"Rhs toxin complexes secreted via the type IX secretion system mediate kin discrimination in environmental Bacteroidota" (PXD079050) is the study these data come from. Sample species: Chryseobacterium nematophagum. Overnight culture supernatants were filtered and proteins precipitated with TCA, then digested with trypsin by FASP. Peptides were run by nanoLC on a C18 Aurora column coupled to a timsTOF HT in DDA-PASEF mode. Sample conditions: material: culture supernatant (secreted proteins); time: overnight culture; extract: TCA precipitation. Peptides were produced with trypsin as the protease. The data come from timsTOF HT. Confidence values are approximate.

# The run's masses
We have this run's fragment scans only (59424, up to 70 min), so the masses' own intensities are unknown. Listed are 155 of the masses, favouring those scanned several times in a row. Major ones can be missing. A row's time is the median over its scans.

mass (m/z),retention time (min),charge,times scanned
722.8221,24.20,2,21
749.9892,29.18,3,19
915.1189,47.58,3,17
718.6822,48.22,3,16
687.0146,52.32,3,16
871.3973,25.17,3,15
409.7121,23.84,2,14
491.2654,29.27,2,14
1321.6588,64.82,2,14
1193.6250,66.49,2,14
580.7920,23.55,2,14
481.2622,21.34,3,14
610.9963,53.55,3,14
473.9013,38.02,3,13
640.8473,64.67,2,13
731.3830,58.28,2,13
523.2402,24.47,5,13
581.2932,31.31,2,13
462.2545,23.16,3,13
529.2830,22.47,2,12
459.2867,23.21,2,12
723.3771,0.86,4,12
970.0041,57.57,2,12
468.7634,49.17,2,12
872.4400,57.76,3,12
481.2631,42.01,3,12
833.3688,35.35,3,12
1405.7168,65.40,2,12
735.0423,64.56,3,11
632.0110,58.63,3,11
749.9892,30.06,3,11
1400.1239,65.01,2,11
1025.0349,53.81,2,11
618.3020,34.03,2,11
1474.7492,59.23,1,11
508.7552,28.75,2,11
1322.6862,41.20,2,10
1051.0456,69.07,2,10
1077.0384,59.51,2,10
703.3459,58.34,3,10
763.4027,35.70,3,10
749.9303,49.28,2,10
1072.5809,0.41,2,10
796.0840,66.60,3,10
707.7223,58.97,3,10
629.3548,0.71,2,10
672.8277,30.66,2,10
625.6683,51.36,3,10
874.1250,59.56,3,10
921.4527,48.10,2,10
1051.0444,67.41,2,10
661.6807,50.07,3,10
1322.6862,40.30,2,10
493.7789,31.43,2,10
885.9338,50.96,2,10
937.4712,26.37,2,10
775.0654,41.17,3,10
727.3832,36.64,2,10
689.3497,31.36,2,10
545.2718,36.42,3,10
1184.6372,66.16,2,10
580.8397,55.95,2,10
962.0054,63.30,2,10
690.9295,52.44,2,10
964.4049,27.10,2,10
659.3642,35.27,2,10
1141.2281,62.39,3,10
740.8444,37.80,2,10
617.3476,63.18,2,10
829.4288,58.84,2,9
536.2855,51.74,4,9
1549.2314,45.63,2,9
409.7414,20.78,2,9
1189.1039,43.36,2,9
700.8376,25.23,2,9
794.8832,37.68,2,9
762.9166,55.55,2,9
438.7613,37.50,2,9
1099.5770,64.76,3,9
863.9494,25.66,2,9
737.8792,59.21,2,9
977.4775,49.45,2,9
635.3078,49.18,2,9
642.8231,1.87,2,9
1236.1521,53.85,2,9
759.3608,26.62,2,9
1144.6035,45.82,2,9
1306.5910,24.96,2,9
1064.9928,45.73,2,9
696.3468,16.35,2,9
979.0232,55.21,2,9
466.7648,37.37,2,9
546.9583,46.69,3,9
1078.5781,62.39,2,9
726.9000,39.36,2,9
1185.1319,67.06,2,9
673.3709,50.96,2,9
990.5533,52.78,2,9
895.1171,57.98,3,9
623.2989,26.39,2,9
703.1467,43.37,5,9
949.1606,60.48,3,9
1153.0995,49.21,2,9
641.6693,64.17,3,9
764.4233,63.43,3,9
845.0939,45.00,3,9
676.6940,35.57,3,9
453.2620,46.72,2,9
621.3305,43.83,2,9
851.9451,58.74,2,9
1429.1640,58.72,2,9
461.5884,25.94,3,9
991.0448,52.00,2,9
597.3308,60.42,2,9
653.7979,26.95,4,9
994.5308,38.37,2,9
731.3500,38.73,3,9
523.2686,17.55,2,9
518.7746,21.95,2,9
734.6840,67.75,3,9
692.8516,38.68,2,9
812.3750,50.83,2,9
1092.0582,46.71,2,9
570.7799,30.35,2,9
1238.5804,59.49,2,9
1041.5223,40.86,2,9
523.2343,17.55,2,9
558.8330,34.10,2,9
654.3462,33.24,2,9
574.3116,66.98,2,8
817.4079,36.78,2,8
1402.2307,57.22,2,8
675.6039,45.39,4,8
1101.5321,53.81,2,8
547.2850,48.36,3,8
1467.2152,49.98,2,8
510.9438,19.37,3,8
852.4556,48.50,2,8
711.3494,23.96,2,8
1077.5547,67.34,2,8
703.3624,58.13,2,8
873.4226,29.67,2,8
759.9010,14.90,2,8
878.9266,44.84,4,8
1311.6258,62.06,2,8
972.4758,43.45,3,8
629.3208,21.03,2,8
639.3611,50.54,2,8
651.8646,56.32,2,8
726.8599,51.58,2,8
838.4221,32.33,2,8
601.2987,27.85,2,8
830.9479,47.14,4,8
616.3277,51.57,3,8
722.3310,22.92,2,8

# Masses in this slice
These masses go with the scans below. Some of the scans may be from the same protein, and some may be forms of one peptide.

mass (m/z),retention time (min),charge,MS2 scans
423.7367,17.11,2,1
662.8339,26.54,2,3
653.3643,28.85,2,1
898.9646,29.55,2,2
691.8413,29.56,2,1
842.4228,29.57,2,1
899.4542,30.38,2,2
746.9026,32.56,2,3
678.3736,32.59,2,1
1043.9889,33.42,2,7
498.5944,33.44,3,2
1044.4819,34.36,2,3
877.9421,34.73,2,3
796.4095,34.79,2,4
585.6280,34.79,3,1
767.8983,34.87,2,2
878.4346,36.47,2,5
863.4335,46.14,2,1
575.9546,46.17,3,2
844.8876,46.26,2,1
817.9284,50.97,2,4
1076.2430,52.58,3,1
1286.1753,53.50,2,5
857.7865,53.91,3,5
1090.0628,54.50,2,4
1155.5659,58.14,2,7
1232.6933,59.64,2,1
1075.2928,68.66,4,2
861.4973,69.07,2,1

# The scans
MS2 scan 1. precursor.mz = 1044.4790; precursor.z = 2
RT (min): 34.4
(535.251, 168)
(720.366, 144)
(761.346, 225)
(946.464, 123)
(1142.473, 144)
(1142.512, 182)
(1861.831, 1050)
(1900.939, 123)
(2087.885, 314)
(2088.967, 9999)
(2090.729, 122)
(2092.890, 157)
Leading candidate: LNPASNYSVSEQ[+0.9840]VYSTGDR
Estimated confidence: 0.40
Could also be: LN[+0.9840]PASNYSVSEQVYSTGDR (confidence 0.05); none of these (confidence 0.55)
Source protein: Uncharacterized protein (D1632_05035, A0A3M7LFH3), if the peptide is right
Ions assigned for the leading candidate:
y5+: 535.251
b9+: 946.464
y10+: 1142.512

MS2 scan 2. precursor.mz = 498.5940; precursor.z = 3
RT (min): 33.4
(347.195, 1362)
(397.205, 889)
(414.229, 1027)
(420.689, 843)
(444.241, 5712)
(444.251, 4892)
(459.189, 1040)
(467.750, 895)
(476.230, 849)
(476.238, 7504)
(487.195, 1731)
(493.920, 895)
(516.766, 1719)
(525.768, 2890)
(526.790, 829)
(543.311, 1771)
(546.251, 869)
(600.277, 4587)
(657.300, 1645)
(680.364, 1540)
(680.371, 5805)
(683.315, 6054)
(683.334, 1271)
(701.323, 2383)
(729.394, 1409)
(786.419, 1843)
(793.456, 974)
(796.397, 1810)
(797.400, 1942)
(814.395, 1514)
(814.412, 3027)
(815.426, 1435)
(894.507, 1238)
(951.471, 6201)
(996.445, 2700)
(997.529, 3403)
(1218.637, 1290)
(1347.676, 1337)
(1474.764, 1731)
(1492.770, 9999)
Leading candidate: HSDFITLHVPAQ[+0.9840]K
Estimated confidence: 0.95
Source protein: 3-phosphoglycerate dehydrogenase (D1632_09050, A0A3M7LE32)
Ions assigned:
y3+: 347.195
int VPAQ[+0.9840]: 397.205
y4+: 444.241
b8++: 476.238
b4+: 487.195
b9-H2O++: 516.766
b9++: 525.768
y5+: 543.311
b5+: 600.277
y6+: 680.371
b6-H2O+: 683.315
b6+: 701.323
a7+: 786.419
y7+: 793.456
b7-H2O+: 796.397
b7+: 814.412
y8+: 894.507
b8+: 951.471
b11+: 1218.637
b12+: 1347.676

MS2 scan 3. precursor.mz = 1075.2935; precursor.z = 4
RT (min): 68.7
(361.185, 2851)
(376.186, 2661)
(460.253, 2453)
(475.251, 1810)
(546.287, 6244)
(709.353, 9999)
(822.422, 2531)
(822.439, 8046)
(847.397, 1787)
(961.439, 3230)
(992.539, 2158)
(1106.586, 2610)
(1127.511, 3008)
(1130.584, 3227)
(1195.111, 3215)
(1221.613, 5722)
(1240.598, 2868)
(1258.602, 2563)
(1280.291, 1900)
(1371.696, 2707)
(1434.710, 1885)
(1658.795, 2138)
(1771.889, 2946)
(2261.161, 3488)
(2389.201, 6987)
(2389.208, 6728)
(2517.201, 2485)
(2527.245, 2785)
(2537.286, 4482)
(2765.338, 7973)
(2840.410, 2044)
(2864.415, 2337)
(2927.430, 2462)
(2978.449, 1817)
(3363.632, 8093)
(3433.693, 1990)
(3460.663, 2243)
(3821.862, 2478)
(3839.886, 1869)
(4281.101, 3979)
Leading candidate: VFNVSDNANPSLISEAIFNKVEFNDVNVDNGILYAVGGDK
Estimated confidence: 0.99
Source protein: Uncharacterized protein (D1632_05035, A0A3M7LFH3)
Ions assigned:
b3+: 361.185
y4+: 376.186
b4+: 460.253
y5+: 475.251
y6+: 546.287
y7+: 709.353
y8+: 822.439
b8+: 847.397
b9+: 961.439
y10+: 992.539
y11+: 1106.586
b11-H2O+: 1127.511
b21++: 1130.584
b22++: 1195.111
y12+: 1221.613
b12-H2O+: 1240.598
b12+: 1258.602
y36+++: 1280.291
b13+: 1371.696
y14+: 1434.710
b16+: 1658.795
b17+: 1771.889
b22+: 2389.201
y23+: 2527.245
b25+: 2765.338
y26+: 2840.410
b26+: 2864.415
y27+: 2927.430
b27+: 2978.449
b31+: 3363.632
y32-H2O+: 3433.693
y36-NH3+: 3821.862

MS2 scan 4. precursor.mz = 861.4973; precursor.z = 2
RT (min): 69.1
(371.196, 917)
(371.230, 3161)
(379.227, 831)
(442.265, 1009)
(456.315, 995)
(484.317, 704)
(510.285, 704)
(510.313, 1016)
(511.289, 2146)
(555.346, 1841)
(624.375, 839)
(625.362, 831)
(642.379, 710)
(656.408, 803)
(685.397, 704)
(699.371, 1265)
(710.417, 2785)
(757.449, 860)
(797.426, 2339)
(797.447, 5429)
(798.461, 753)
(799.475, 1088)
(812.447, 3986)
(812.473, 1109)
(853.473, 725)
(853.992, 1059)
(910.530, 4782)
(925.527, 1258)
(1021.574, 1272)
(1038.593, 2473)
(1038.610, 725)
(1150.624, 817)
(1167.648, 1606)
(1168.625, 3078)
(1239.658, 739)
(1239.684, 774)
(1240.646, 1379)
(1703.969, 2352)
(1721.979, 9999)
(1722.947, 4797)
Leading candidate: IGLSLAEQISSILQIH
Estimated confidence: 0.99
Source protein: 3-phosphoglycerate dehydrogenase (D1632_09050, A0A3M7LE32)
Ions assigned:
b4+: 371.230
int SILQ: 442.265
a5+: 456.315
b5+: 484.317
y4+: 510.313
y9-NH3++: 511.289
b6+: 555.346
y6+: 710.417
y7+: 797.447
b8+: 812.447
y8+: 910.530
b9+: 925.527
y9-NH3+: 1021.574
y9+: 1038.593
y10-NH3+: 1150.624
y10+: 1167.648
prec+: 1721.979

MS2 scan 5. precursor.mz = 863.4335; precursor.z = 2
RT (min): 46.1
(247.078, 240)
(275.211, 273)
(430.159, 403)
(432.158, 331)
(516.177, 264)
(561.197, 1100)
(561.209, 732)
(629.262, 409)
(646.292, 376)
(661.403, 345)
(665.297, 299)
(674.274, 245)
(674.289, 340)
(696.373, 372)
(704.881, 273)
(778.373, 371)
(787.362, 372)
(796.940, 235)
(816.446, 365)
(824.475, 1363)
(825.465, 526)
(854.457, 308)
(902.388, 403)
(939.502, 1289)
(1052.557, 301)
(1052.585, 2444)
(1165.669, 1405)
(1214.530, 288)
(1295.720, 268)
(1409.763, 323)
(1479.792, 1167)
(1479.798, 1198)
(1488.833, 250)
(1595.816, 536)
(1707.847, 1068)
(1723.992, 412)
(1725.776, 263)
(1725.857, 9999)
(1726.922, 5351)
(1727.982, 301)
Leading candidate: MDANEILDYC[+57.0215]LLKK
Estimated confidence: 0.99
Source protein: MmcQ/YjbR family DNA-binding protein (D1632_11620, A0A3M7L9Q9)
Ions assigned:
b2+: 247.078
y2+: 275.211
int DANE: 430.159
b4+: 432.158
b5+: 561.197
a6+: 646.292
y5+: 661.403
b6+: 674.289
y11-NH3++: 696.373
y11++: 704.881
b7+: 787.362
y6+: 824.475
b8+: 902.388
y7+: 939.502
y8+: 1052.585
y9+: 1165.669
y12+: 1479.792
prec+: 1725.857

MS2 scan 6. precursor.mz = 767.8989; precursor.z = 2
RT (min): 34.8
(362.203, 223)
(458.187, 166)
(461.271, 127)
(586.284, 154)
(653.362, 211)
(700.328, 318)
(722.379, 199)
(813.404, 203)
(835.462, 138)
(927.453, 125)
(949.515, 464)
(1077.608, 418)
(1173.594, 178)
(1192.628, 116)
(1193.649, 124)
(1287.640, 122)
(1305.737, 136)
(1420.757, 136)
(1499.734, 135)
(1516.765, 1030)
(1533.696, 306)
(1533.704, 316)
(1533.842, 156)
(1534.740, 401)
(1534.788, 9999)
Leading candidate: GGDLDKNLNFVNTK
Estimated confidence: 0.99
Source protein: Uncharacterized protein (D1632_05035, A0A3M7LFH3)
Ions assigned:
y3+: 362.203
b5+: 458.187
y4+: 461.271
b6+: 586.284
y11++: 653.362
b7+: 700.328
y6+: 722.379
b8+: 813.404
y7+: 835.462
b9+: 927.453
y8+: 949.515
y9+: 1077.608
b11+: 1173.594
y10+: 1192.628
b12+: 1287.640
y11+: 1305.737
y12+: 1420.757
prec+: 1534.788

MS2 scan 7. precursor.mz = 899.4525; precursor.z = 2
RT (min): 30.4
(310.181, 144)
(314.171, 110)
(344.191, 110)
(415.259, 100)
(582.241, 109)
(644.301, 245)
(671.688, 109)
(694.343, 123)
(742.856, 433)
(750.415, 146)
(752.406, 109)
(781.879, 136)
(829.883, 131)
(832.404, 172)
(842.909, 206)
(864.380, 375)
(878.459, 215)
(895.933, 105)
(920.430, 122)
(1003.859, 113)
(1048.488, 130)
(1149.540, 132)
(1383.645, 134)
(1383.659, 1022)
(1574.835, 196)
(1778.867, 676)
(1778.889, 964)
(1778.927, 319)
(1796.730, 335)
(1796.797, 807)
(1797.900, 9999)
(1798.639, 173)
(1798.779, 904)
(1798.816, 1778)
Leading candidate: ISLTPHTGASTLEAQ[+0.9840]DR
Estimated confidence: 0.70
Could also be: none of these (confidence 0.30)
Source protein: 3-phosphoglycerate dehydrogenase (D1632_09050, A0A3M7LE32), if the peptide is right
Ions assigned:
b4+: 415.259
y14++: 742.856
b7+: 750.415
y16++: 842.909
b9+: 878.459
y8+: 920.430
y10+: 1048.488
y11+: 1149.540
y13+: 1383.645
prec+: 1797.900

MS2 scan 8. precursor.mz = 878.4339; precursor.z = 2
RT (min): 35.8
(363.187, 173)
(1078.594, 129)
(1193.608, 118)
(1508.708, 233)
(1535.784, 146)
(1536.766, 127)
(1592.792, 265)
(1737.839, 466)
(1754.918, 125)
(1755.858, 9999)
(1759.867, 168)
Leading candidate: YGGGDLDKNLNFVN[+0.9840]TK
Estimated confidence: 0.80
Could also be: YGGGDLDKN[+0.9840]LNFVNTK (confidence 0.05); none of these (confidence 0.15)
Source protein: Uncharacterized protein (D1632_05035, A0A3M7LFH3)
Ions assigned for the leading candidate:
y3+: 363.187
y9+: 1078.594
y10+: 1193.608
b14+: 1508.708
y14+: 1535.784
y15+: 1592.792
prec+: 1755.858

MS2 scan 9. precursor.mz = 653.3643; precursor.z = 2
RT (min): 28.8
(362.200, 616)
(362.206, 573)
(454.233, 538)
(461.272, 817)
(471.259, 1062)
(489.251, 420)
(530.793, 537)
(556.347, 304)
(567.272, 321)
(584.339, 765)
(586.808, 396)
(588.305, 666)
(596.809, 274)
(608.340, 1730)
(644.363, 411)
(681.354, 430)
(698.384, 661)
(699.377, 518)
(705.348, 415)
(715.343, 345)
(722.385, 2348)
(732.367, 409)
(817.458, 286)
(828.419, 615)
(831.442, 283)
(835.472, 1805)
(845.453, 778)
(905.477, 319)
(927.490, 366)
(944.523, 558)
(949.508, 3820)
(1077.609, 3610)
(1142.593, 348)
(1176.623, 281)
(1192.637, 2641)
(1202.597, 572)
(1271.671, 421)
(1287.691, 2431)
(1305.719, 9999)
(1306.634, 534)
Against scan 6, the neutral mass is about 229.07 Da lighter. Shared peaks include scan 6's y3+, y4+, y6+, y7+, y8+, y9+ and y10+. Shifted by that mass: that scan's b7+ to 471.259 (b4+ here), b8+ to 584.339 (b5+ here), b9+ to 698.384 (b6+ here), b11+ to 944.523 (b8+ here).
Leading candidate: LDKNLNFVNTK
Estimated confidence: 0.99
Source protein: Uncharacterized protein (D1632_05035, A0A3M7LFH3)
Ions assigned:
y3+: 362.206
b4-NH3+: 454.233
y4+: 461.272
b4+: 471.259
y9-NH3++: 530.793
a5+: 556.347
b5+: 584.339
y10-NH3++: 588.305
y5+: 608.340
prec-H2O++: 644.363
b6-NH3+: 681.354
b6+: 698.384
y6+: 722.385
y7-H2O+: 817.458
b7-NH3+: 828.419
y7+: 835.472
b7+: 845.453
b8-NH3+: 927.490
b8+: 944.523
y8+: 949.508
y9+: 1077.609
b10-NH3+: 1142.593
y10+: 1192.637
prec+: 1305.719

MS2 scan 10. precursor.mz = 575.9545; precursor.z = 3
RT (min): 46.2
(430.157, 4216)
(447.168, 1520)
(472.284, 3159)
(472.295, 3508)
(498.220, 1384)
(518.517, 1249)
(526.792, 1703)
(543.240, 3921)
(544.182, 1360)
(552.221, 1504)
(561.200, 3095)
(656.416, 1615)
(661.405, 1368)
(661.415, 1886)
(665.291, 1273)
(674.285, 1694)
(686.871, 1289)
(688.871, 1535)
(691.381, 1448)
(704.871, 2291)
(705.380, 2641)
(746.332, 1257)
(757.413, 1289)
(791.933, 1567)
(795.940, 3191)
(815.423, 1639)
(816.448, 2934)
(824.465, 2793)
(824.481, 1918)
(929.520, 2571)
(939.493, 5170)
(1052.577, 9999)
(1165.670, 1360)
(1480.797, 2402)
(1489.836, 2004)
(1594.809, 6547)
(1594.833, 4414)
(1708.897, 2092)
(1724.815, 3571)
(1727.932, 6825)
The same neutral mass as scan 5, in a different charge state and at about the same time. Recurring here: that scan's b5+, b6+, y5+, y6+, y7+, y8+, y9+ and y11++.
Leading candidate: MDANEILDYC[+57.0215]LLKK
Estimated confidence: 0.99
Source protein: MmcQ/YjbR family DNA-binding protein (D1632_11620, A0A3M7L9Q9)
Ions assigned:
int DANE: 430.157
y8++: 526.792
b5+: 561.200
y5+: 661.405
b6+: 674.285
y11++: 704.871
y6+: 824.465
y7+: 939.493
y8+: 1052.577
y9+: 1165.670
y13+: 1594.809

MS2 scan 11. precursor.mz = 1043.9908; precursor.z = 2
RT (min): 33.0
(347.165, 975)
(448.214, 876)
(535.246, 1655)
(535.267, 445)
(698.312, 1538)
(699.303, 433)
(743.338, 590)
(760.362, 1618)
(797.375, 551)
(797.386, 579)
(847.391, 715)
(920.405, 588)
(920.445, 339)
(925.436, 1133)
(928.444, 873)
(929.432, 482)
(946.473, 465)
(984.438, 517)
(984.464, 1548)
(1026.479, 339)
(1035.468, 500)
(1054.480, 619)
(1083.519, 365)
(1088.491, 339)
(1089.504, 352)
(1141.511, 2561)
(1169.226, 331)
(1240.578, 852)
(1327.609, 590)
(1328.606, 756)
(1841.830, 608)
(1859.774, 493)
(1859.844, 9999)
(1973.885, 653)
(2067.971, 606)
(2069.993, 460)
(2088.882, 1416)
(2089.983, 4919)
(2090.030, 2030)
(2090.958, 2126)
Leading candidate: LNPASNYSVSEQVYSTGDR
Estimated confidence: 0.99
Source protein: Uncharacterized protein (D1632_05035, A0A3M7LFH3)
Ions assigned:
y3+: 347.165
y4+: 448.214
y5+: 535.246
y6+: 698.312
b7-NH3+: 743.338
b7+: 760.362
y7+: 797.375
b8+: 847.391
y8+: 925.436
b9-H2O+: 928.444
b9-NH3+: 929.432
b9+: 946.473
prec-NH3++: 1035.468
y9+: 1054.480
y10+: 1141.511
y11+: 1240.578
y12+: 1327.609
y12+ isotope: 1328.606
y17-H2O+: 1841.830
y17+: 1859.844
y18+: 1973.885

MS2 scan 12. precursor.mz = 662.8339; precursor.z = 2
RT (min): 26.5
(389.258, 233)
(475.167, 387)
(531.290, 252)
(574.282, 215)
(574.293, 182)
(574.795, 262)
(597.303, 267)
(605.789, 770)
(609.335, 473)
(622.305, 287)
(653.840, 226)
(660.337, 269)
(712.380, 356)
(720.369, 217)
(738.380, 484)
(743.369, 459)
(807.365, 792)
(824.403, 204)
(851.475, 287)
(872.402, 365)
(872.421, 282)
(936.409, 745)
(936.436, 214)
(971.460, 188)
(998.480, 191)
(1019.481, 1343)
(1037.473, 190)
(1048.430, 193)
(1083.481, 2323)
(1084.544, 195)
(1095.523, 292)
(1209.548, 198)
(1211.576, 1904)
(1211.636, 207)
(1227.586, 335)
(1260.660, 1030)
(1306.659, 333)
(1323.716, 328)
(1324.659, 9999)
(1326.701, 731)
Leading candidate: no peptide assigned

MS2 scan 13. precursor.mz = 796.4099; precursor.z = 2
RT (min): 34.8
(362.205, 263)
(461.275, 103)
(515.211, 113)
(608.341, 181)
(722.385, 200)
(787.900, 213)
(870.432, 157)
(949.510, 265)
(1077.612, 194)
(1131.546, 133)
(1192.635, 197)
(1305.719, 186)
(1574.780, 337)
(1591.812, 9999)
Against scan 6, this peptide measures about 57.02 Da heavier. The peaks in common include scan 6's y3+, y4+, y6+, y8+, y9+, y10+ and y11+. Shifted by that mass: that scan's b5+ to 515.211 (b6+ here), b8+ to 870.432 (b9+ here).
Leading candidate: GGGDLDKNLNFVNTK
Estimated confidence: 0.99
Source protein: Uncharacterized protein (D1632_05035, A0A3M7LFH3)
Ions assigned:
y3+: 362.205
y4+: 461.275
b6+: 515.211
y5+: 608.341
y6+: 722.385
prec-NH3++: 787.900
b9+: 870.432
y8+: 949.510
y9+: 1077.612
b11+: 1131.546
y10+: 1192.635
y11+: 1305.719
prec+: 1591.812

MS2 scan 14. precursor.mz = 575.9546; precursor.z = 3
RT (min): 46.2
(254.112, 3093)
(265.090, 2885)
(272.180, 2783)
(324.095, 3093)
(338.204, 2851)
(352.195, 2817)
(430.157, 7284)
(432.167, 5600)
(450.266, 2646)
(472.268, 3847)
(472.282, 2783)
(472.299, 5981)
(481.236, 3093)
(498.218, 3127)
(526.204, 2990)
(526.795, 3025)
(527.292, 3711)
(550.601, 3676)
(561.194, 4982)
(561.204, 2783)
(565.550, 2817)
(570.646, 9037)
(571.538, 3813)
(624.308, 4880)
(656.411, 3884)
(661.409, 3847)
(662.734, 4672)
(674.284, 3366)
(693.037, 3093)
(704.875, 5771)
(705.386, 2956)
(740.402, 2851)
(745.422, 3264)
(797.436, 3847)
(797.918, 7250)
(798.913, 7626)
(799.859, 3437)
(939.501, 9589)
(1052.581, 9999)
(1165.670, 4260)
The same precursor as scan 10 and at about the same time. Recurring here: scan 10's b5+, b6+, y5+, y7+, y8+, y8++, y9+ and y11++.
Leading candidate: MDANEILDYC[+57.0215]LLKK
Estimated confidence: 0.99
Source protein: MmcQ/YjbR family DNA-binding protein (D1632_11620, A0A3M7L9Q9)
Ions assigned:
int DANE: 430.157
y8++: 526.795
y8++ isotope: 527.292
b5+: 561.194
y5+: 661.409
b6+: 674.284
y11++: 704.875
y12++: 740.402
y13++: 797.918
y7+: 939.501
y8+: 1052.581
y9+: 1165.670

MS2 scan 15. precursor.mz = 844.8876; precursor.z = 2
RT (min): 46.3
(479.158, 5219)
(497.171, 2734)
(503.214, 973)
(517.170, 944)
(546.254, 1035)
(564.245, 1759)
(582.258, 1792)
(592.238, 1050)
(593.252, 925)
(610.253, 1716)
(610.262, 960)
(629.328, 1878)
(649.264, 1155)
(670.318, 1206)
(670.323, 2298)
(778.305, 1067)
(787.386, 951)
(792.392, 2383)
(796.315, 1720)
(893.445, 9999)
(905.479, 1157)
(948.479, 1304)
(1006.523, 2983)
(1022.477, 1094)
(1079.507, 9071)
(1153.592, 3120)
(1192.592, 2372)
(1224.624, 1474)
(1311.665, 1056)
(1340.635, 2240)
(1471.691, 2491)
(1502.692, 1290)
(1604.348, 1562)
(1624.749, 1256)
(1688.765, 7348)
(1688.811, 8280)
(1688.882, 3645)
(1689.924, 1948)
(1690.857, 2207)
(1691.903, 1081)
Leading candidate: EGYM[+15.9949]IGEPEFEIMK
Estimated confidence: 0.90
Source protein: 3-phosphoglycerate dehydrogenase (D1632_09050, A0A3M7LE32)
Ions assigned:
b4-H2O+: 479.158
b4+: 497.171
int EPEF: 503.214
b5-CH4SO+: 546.254
a5+: 582.258
b5-H2O+: 592.238
b5+: 610.253
b6-H2O+: 649.264
y11++: 670.318
b7-H2O+: 778.305
b7+: 796.315
y7+: 893.445
y8+: 1022.477
y9+: 1079.507
y10+: 1192.592
y12+: 1502.692
prec+: 1688.765

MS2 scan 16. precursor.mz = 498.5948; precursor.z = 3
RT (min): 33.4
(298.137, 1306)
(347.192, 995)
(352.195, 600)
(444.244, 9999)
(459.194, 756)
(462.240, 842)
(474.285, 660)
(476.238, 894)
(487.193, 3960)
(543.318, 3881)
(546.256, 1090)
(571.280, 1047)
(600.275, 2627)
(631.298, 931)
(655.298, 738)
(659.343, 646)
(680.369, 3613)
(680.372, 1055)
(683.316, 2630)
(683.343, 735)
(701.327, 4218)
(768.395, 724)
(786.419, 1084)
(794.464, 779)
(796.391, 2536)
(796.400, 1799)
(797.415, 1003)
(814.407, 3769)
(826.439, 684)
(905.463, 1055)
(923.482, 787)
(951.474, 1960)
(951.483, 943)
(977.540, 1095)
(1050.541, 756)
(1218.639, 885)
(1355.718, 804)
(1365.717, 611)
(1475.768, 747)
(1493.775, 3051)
The same precursor as scan 2 and at about the same time. Recurring here: that scan's b7+, b8+, b8++, b11+, y3+, y4+, y5+ and y6+.
Leading candidate: HSDFITLHVPAQ[+0.9840]K
Estimated confidence: 0.95
Source protein: 3-phosphoglycerate dehydrogenase (D1632_09050, A0A3M7LE32)
Ions assigned:
int PAQ[+0.9840]: 298.137
y3+: 347.192
y4+: 444.244
b8++: 476.238
b4+: 487.193
y5+: 543.318
b5+: 600.275
y6+: 680.372
b6-H2O+: 683.316
b6+: 701.327
a7+: 786.419
b7-H2O+: 796.400
b7+: 814.407
b8+: 951.474
b9+: 1050.541
b11+: 1218.639
prec+: 1493.775

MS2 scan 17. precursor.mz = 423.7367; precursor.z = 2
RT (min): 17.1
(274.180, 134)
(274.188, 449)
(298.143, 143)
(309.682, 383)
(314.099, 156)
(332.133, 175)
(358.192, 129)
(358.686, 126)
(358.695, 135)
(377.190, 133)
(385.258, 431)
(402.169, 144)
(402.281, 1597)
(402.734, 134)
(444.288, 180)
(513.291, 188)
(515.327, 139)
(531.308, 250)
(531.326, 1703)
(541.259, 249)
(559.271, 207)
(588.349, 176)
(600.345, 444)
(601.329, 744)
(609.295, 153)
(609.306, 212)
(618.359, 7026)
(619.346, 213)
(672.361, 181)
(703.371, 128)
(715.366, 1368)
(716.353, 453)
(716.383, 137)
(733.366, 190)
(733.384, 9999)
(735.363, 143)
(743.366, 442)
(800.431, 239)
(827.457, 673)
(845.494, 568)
Leading candidate: LDSEKVR
Estimated confidence: 0.99
Source protein: 3-phosphoglycerate dehydrogenase (D1632_09050, A0A3M7LE32)
Ions assigned:
y2+: 274.188
b3-H2O+: 298.143
y5++: 309.682
y6-H2O++: 358.192
y6-NH3++: 358.686
y3-NH3+: 385.258
y3+: 402.281
y4+: 531.326
y5-H2O+: 600.345
y5-NH3+: 601.329
y5+: 618.359
b6+: 672.361
y6-H2O+: 715.366
y6-NH3+: 716.353
y6+: 733.384

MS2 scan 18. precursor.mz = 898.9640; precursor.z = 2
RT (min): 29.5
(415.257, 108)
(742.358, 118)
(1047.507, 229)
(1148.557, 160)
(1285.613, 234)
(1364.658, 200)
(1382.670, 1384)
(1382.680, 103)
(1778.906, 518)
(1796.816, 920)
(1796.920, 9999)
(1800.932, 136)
Leading candidate: ISLTPHTGASTLEAQDR
Estimated confidence: 0.90
Source protein: 3-phosphoglycerate dehydrogenase (D1632_09050, A0A3M7LE32)
Ions assigned:
b4+: 415.257
y14++: 742.358
y10+: 1047.507
y11+: 1148.557
y12+: 1285.613
y13-H2O+: 1364.658
y13+: 1382.670
prec+: 1796.920

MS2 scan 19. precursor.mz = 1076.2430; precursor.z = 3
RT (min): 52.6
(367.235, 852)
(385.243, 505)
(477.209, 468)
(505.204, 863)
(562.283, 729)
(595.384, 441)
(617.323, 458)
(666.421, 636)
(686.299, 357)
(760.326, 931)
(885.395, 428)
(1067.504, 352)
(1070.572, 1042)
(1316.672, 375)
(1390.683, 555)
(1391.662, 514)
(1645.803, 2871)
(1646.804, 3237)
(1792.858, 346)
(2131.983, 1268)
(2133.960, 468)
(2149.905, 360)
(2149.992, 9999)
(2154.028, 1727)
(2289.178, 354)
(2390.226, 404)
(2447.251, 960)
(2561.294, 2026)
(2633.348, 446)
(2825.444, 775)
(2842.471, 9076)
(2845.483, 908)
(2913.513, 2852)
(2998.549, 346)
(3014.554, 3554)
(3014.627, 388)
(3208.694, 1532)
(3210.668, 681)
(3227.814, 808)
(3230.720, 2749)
Leading candidate: LVTAPLANGTFNTQDLTLFKDYKLPSSSGK
Estimated confidence: 0.90
Source protein: Uncharacterized protein (D1632_05035, A0A3M7LFH3)
Ions assigned:
b4-H2O+: 367.235
b4+: 385.243
y6+: 562.283
b6+: 595.384
b7+: 666.421
prec-NH3+++: 1070.572
y24++: 1316.672
y20+: 2289.178
y21+: 2390.226
y22+: 2447.251
y23+: 2561.294
y26-NH3+: 2825.444
y26+: 2842.471
y27+: 2913.513
y28+: 3014.554

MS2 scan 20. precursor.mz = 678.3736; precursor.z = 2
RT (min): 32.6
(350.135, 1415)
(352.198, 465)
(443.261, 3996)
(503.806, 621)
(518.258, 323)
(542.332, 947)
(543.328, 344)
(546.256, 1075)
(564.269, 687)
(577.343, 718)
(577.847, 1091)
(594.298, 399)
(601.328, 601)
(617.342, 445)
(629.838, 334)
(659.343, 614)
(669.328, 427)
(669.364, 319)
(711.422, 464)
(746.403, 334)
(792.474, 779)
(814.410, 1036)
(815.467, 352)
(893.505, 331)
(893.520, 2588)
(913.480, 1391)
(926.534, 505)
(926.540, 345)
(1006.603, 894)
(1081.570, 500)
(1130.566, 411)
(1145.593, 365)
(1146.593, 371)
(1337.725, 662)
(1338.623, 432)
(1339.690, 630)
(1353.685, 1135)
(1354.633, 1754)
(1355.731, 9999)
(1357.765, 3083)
Leading candidate: SDFITLHVPAQK
Estimated confidence: 0.99
Source protein: 3-phosphoglycerate dehydrogenase (D1632_09050, A0A3M7LE32)
Ions assigned:
b3+: 350.135
int TLH: 352.198
y4+: 443.261
y9++: 503.806
y5+: 542.332
b5-H2O+: 546.256
b5+: 564.269
y10++: 577.343
b6-H2O+: 659.343
prec-H2O++: 669.364
y7+: 792.474
b7+: 814.410
y8+: 893.520
b8+: 913.480
y9+: 1006.603
b10+: 1081.570
prec+: 1355.731

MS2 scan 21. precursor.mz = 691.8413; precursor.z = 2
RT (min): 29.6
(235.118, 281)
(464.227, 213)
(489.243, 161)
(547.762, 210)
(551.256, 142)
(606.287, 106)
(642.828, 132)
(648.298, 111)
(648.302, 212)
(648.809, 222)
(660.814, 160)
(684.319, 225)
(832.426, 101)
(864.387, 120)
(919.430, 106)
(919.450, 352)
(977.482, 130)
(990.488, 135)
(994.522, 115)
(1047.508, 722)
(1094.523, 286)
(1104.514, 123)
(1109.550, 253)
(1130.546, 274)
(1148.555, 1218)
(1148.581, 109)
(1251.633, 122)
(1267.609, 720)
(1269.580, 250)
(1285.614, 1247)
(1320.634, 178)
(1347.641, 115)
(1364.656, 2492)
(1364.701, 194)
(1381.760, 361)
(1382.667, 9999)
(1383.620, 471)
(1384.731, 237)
Compared with scan 18, this peptide measures about 414.25 Da lighter. Shared peaks include scan 18's y10+, y11+ and y12+.
Leading candidate: PHTGASTLEAQDR
Estimated confidence: 0.99
Source protein: 3-phosphoglycerate dehydrogenase (D1632_09050, A0A3M7LE32)
Ions assigned:
b2+: 235.118
b5+: 464.227
y4+: 489.243
b6+: 551.256
y7+: 832.426
y8+: 919.450
y9+: 990.488
y10+: 1047.508
y11-H2O+: 1130.546
y11+: 1148.555
y12-H2O+: 1267.609
y12+: 1285.614
prec+: 1382.667

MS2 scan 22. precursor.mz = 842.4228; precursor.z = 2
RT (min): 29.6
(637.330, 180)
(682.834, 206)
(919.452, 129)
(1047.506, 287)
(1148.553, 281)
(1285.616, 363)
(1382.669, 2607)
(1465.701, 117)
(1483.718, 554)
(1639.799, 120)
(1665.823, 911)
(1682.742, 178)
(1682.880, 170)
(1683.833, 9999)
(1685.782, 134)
Against scan 18, the neutral mass is about 113.08 Da lighter. The peaks in common include scan 18's y10+, y11+, y12+ and y13+.
Leading candidate: SLTPHTGASTLEAQDR
Estimated confidence: 0.90
Source protein: 3-phosphoglycerate dehydrogenase (D1632_09050, A0A3M7LE32)
Ions assigned:
b6+: 637.330
y13-H2O++: 682.834
y8+: 919.452
y10+: 1047.506
y11+: 1148.553
y12+: 1285.616
y13+: 1382.669
y14-H2O+: 1465.701
y14+: 1483.718
prec+: 1683.833

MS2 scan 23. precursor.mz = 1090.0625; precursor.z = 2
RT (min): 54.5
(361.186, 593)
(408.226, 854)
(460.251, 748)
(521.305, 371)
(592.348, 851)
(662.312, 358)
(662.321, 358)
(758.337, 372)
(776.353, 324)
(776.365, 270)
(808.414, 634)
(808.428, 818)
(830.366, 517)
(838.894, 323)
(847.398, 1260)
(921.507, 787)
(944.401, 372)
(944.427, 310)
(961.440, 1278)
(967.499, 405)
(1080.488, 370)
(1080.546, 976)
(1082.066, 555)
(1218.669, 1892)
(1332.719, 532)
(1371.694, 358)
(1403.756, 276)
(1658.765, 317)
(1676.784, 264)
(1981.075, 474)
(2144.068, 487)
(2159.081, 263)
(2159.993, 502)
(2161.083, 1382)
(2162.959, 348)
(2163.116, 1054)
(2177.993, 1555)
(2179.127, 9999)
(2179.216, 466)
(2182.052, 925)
Relative to scan 3, this peptide measures about 2119.03 Da lighter. The peaks in common include scan 3's b3+, b4+, b8+, b9+ and b13+. Moved by the same mass: that scan's y27+ to 808.414 (y7+ here).
Leading candidate: VFNVSDNANPSLISEAIFNK
Estimated confidence: 0.99
Source protein: Uncharacterized protein (D1632_05035, A0A3M7LFH3)
Ions assigned:
b3+: 361.186
y3+: 408.226
b4+: 460.251
y4+: 521.305
y5+: 592.348
b6+: 662.312
b7-H2O+: 758.337
b7+: 776.353
y7+: 808.414
b8-NH3+: 830.366
b8+: 847.398
y8+: 921.507
b9-NH3+: 944.401
b9+: 961.440
y11+: 1218.669
y12+: 1332.719
b13+: 1371.694
y13+: 1403.756

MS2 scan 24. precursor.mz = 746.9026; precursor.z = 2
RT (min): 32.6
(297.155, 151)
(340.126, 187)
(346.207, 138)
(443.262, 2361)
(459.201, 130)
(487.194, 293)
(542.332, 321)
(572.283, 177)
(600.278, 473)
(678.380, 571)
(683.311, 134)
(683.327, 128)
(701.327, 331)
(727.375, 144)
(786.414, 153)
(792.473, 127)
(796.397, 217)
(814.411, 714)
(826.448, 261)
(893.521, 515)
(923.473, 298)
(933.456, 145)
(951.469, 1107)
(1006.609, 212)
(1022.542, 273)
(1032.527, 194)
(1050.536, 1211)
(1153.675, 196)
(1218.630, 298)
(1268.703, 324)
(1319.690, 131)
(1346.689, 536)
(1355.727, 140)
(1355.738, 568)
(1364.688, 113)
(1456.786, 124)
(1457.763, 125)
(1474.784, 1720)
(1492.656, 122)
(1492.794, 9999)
Against scan 2, the neutral mass is about 0.97 Da lighter. The peaks in common include scan 2's b4+, b5+, b6+, b7+, b8+ and b11+. Shifted by that mass: that scan's b12+ to 1346.689, y4+ to 443.262, y5+ to 542.332, y7+ to 792.473, y8+ to 893.521.
Leading candidate: HSDFITLHVPAQK
Estimated confidence: 0.99
Source protein: 3-phosphoglycerate dehydrogenase (D1632_09050, A0A3M7LE32)
Ions assigned:
int PAQ: 297.155
b3+: 340.126
y3+: 346.207
y4+: 443.262
a4+: 459.201
b4+: 487.194
y5+: 542.332
a5+: 572.283
b5+: 600.278
b6-H2O+: 683.311
b6+: 701.327
a7+: 786.414
y7+: 792.473
b7-H2O+: 796.397
b7+: 814.411
y8+: 893.521
a8+: 923.473
b8-H2O+: 933.456
b8+: 951.469
y9+: 1006.609
a9+: 1022.542
b9-H2O+: 1032.527
b9+: 1050.536
y10+: 1153.675
b11+: 1218.630
y11+: 1268.703
b12+: 1346.689
y12+: 1355.727
prec+: 1492.794

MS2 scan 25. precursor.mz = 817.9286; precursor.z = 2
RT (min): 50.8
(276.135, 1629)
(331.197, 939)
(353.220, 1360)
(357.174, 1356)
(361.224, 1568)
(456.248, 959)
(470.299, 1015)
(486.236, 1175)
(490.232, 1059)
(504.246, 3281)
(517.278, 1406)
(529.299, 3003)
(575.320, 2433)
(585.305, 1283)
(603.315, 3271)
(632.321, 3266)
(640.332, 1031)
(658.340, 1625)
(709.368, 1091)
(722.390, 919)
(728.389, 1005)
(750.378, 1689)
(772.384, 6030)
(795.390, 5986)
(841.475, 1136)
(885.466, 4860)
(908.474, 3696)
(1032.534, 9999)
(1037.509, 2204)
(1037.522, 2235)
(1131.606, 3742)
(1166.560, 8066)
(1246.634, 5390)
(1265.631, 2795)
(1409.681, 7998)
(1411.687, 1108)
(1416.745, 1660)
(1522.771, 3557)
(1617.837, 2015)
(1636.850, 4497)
Leading candidate: FAGLDVFINEPTPSK
Estimated confidence: 0.99
Source protein: 3-phosphoglycerate dehydrogenase (D1632_09050, A0A3M7LE32)
Ions assigned:
b3+: 276.135
y3+: 331.197
b5-H2O+: 486.236
b5+: 504.246
y5+: 529.299
a6+: 575.320
b6-H2O+: 585.305
b6+: 603.315
y6-H2O+: 640.332
y6+: 658.340
a7+: 722.390
b7+: 750.378
y7+: 772.384
y8+: 885.466
y9+: 1032.534
y10+: 1131.606
y11+: 1246.634
y13+: 1416.745
Probably mixed in: IIGSVEELYNEIEK (2+, m/z 818.43): b5+ 470.299, y5+ 632.321, y6+ 795.390, y7+ 908.474, y8+ 1037.522, y9+ 1166.560, y10+ 1265.631, y12+ 1409.681, y13+ 1522.771

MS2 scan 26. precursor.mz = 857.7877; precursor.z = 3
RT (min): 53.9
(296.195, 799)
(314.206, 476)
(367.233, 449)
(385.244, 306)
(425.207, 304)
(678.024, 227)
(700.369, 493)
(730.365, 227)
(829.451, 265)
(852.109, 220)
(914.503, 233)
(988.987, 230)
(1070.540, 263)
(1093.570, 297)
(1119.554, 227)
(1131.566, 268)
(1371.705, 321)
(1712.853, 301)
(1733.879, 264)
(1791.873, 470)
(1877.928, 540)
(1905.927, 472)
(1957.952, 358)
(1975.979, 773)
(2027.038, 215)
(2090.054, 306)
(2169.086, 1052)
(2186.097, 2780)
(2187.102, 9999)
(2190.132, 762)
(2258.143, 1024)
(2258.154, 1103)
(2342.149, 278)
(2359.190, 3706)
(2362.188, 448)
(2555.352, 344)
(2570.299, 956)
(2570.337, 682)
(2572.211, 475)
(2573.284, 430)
Against scan 19, the neutral mass is about 655.37 Da lighter. Recurring here: that scan's b4+. Shifted by that mass, divided by the ion's charge: scan 19's y23+ to 1905.927 (y16+ here), y24++ to 988.987 (y17++ here), y26+ to 2187.102 (y19+ here), y27+ to 2258.143 (y20+ here), y28+ to 2359.190 (y21+ here).
Leading candidate: LVTAPLAN[+0.9840]GTFNTQDLTLFKDYK
Estimated confidence: 0.85
Could also be: LVTAPLANGTFN[+0.9840]TQDLTLFKDYK (confidence 0.10)
Source protein: Uncharacterized protein (D1632_05035, A0A3M7LFH3)
Ions assigned for the leading candidate:
b3-H2O+: 296.195
b3+: 314.206
b4-H2O+: 367.233
b4+: 385.244
y3+: 425.207
y5+: 700.369
prec-NH3+++: 852.109
y7+: 914.503
y17++: 988.987
y14+: 1733.879
y16+: 1905.927
y18+: 2090.054
y19-H2O+: 2169.086
y19+: 2187.102
y20+: 2258.143
y21-NH3+: 2342.149
y21+: 2359.190

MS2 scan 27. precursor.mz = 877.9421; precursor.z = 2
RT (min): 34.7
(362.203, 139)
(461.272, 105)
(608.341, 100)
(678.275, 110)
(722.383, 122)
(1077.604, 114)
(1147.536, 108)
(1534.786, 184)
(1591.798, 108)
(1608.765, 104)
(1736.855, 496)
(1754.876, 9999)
Relative to scan 13, this peptide measures about 163.06 Da heavier. Shared peaks include scan 13's y3+, y4+, y5+, y6+ and y9+. Shifted by that mass: scan 13's b6+ to 678.275 (b7+ here).
Leading candidate: YGGGDLDKNLNFVNTK
Estimated confidence: 0.90
Source protein: Uncharacterized protein (D1632_05035, A0A3M7LFH3)
Ions assigned:
y3+: 362.203
y4+: 461.272
y5+: 608.341
b7+: 678.275
y6+: 722.383
y9+: 1077.604
b11+: 1147.536
y14+: 1534.786
y15+: 1591.798
b15+: 1608.765
prec+: 1754.876

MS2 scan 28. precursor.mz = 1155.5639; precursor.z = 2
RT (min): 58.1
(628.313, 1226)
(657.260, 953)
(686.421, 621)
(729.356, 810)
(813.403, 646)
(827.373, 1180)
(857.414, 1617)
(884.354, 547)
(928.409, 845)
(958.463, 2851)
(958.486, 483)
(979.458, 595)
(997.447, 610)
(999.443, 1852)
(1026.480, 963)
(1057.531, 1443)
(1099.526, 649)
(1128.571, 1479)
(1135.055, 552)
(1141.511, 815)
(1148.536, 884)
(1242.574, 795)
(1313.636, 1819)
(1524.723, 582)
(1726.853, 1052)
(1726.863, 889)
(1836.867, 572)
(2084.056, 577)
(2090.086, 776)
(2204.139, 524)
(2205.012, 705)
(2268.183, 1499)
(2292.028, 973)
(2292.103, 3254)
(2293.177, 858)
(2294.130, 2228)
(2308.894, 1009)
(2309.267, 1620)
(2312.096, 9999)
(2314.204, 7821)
Leading candidate: GSIFYNNSLWAVTGATGGGYFK
Estimated confidence: 0.90
Source protein: Uncharacterized protein (D1632_05035, A0A3M7LFH3)
Ions assigned:
y6+: 628.313
y7+: 729.356
y9+: 857.414
y10+: 958.463
b9-NH3+: 979.458
y11+: 1057.531
y12+: 1128.571
b19-NH3+: 1836.867

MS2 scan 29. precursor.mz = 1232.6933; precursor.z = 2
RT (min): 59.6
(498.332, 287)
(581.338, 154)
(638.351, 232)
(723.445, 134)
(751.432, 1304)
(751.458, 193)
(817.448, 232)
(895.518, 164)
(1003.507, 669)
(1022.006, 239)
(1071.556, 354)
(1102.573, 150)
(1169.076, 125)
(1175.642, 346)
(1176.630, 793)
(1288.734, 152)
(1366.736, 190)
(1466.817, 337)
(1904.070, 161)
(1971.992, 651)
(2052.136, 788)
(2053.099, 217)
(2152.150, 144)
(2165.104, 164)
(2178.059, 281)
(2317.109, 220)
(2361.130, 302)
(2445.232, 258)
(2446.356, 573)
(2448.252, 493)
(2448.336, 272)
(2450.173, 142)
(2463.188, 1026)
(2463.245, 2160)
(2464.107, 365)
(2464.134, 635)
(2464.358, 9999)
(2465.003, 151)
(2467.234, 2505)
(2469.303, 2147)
Leading candidate: IGELPAGIPNNLVPYVTQTAAGIR
Estimated confidence: 0.90
Source protein: UDP-glucose 4-epimerase (galE, A0A3M7TGV3)
Ions assigned:
b6+: 581.338
b7+: 638.351
a8+: 723.445
b8+: 751.432
y8+: 817.448
y11+: 1176.630
b13+: 1288.734
y20+: 2052.136
prec+: 2464.358

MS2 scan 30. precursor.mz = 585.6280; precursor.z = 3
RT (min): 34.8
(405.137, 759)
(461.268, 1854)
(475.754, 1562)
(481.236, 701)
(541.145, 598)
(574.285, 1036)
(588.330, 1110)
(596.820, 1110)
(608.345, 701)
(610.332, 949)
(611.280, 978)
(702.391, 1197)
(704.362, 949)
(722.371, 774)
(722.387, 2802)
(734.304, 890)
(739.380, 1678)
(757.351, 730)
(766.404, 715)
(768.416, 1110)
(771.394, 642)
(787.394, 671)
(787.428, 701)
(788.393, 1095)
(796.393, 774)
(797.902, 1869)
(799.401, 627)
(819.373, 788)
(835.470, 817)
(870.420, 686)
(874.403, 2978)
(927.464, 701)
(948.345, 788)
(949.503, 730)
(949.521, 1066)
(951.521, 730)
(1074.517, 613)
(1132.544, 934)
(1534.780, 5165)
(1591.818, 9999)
The same neutral mass as scan 27, in a different charge state and at about the same time. The peaks in common include that scan's y4+, y5+, y6+, y14+ and y15+.
Leading candidate: YGGGDLDKNLNFVNTK
Estimated confidence: 0.99
Source protein: Uncharacterized protein (D1632_05035, A0A3M7LFH3)
Ions assigned:
y4+: 461.268
y10++: 596.820
y5+: 608.345
y6-H2O+: 704.362
y6+: 722.387
y13++: 739.380
y15-H2O++: 787.394
y15++: 796.393
y7+: 835.470
y8+: 949.503
y14+: 1534.780
y15+: 1591.818

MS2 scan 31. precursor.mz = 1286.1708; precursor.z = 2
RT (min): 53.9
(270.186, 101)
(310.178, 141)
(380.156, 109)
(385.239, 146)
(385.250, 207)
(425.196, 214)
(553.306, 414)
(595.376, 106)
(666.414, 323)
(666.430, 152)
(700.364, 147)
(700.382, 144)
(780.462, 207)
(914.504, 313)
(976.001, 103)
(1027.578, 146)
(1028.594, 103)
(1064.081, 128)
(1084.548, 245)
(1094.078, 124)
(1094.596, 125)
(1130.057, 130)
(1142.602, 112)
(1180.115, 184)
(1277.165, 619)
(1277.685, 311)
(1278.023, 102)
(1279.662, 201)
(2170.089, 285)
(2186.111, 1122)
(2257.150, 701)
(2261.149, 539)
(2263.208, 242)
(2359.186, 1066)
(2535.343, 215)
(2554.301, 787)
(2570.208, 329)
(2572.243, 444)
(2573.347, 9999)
Leading candidate: LVTAPLANGTFNTQDLTLFKDYK isolated at M+1
Estimated confidence: 0.75
Could also be: LVTAPLANGTFNTQ[+0.9840]DLTLFKDYK (confidence 0.05); none of these (confidence 0.20)
Source protein: Uncharacterized protein (D1632_05035, A0A3M7LFH3), if the peptide is right
Ions assigned for the leading candidate:
y2+: 310.178
b4+: 385.239
y3+: 425.196
y4+: 553.306
b6+: 595.376
b7+: 666.414
y5+: 700.364
b8+: 780.462
y7+: 914.504
y8+: 1027.578
y19-H2O++: 1084.548
y9+: 1142.602
prec-NH3++: 1277.165
y19+: 2186.111
y20+: 2257.150
b21+: 2261.149

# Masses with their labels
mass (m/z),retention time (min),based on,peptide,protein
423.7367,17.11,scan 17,LDSEKVR,3-phosphoglycerate dehydrogenase (A0A3M7LE32)
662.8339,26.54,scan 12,not assigned,-
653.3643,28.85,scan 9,LDKNLNFVNTK,Uncharacterized protein (A0A3M7LFH3)
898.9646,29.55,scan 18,ISLTPHTGASTLEAQDR,3-phosphoglycerate dehydrogenase (A0A3M7LE32)
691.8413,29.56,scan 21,PHTGASTLEAQDR,3-phosphoglycerate dehydrogenase (A0A3M7LE32)
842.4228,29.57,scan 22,SLTPHTGASTLEAQDR,3-phosphoglycerate dehydrogenase (A0A3M7LE32)
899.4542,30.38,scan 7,ISLTPHTGASTLEAQ[+0.9840]DR (uncertain),"3-phosphoglycerate dehydrogenase (A0A3M7LE32), if the peptide is right"
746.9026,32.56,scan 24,HSDFITLHVPAQK,3-phosphoglycerate dehydrogenase (A0A3M7LE32)
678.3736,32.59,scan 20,SDFITLHVPAQK,3-phosphoglycerate dehydrogenase (A0A3M7LE32)
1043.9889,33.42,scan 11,LNPASNYSVSEQVYSTGDR,Uncharacterized protein (A0A3M7LFH3)
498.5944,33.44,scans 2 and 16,HSDFITLHVPAQ[+0.9840]K,3-phosphoglycerate dehydrogenase (A0A3M7LE32)
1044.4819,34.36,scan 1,LNPASNYSVSEQ[+0.9840]VYSTGDR (only a guess),"Uncharacterized protein (A0A3M7LFH3), if the peptide is right"
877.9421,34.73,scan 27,YGGGDLDKNLNFVNTK,Uncharacterized protein (A0A3M7LFH3)
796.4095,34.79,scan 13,GGGDLDKNLNFVNTK,Uncharacterized protein (A0A3M7LFH3)
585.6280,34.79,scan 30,YGGGDLDKNLNFVNTK,Uncharacterized protein (A0A3M7LFH3)
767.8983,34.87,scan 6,GGDLDKNLNFVNTK,Uncharacterized protein (A0A3M7LFH3)
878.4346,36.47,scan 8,YGGGDLDKNLNFVN[+0.9840]TK (site uncertain),Uncharacterized protein (A0A3M7LFH3)
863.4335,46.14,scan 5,MDANEILDYC[+57.0215]LLKK,MmcQ/YjbR family DNA-binding protein (A0A3M7L9Q9)
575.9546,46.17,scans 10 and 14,MDANEILDYC[+57.0215]LLKK,MmcQ/YjbR family DNA-binding protein (A0A3M7L9Q9)
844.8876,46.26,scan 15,EGYM[+15.9949]IGEPEFEIMK,3-phosphoglycerate dehydrogenase (A0A3M7LE32)
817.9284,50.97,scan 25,FAGLDVFINEPTPSK,3-phosphoglycerate dehydrogenase (A0A3M7LE32)
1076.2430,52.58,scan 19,LVTAPLANGTFNTQDLTLFKDYKLPSSSGK,Uncharacterized protein (A0A3M7LFH3)
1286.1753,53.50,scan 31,LVTAPLANGTFNTQDLTLFKDYK isolated at M+1 (uncertain),"Uncharacterized protein (A0A3M7LFH3), if the peptide is right"
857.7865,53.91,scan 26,LVTAPLAN[+0.9840]GTFNTQDLTLFKDYK (site uncertain),Uncharacterized protein (A0A3M7LFH3)
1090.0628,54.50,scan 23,VFNVSDNANPSLISEAIFNK,Uncharacterized protein (A0A3M7LFH3)
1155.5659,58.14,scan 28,GSIFYNNSLWAVTGATGGGYFK,Uncharacterized protein (A0A3M7LFH3)
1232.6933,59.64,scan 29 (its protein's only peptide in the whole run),IGELPAGIPNNLVPYVTQTAAGIR,galE (rests on one peptide)
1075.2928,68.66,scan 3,VFNVSDNANPSLISEAIFNKVEFNDVNVDNGILYAVGGDK,Uncharacterized protein (A0A3M7LFH3)
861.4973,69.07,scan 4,IGLSLAEQISSILQIH,3-phosphoglycerate dehydrogenase (A0A3M7LE32)

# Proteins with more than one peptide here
- Scans 2, 4, 15, 16, 17, 18, 20, 21, 22, 24 and 25: 9 peptides of 3-phosphoglycerate dehydrogenase (D1632_09050, A0A3M7LE32). These scans cover residues 209-235, 258-279 and 287-319 of its 319 residues. Scan 7 may belong here too.
- Scans 3, 6, 8, 9, 11, 13, 19, 23, 26, 27, 28 and 30: 10 peptides of Uncharacterized protein (D1632_05035, A0A3M7LFH3). These scans cover residues 100-115, 454-493 and 498-568 of its 733 residues. Scans 1 and 31 may belong here too.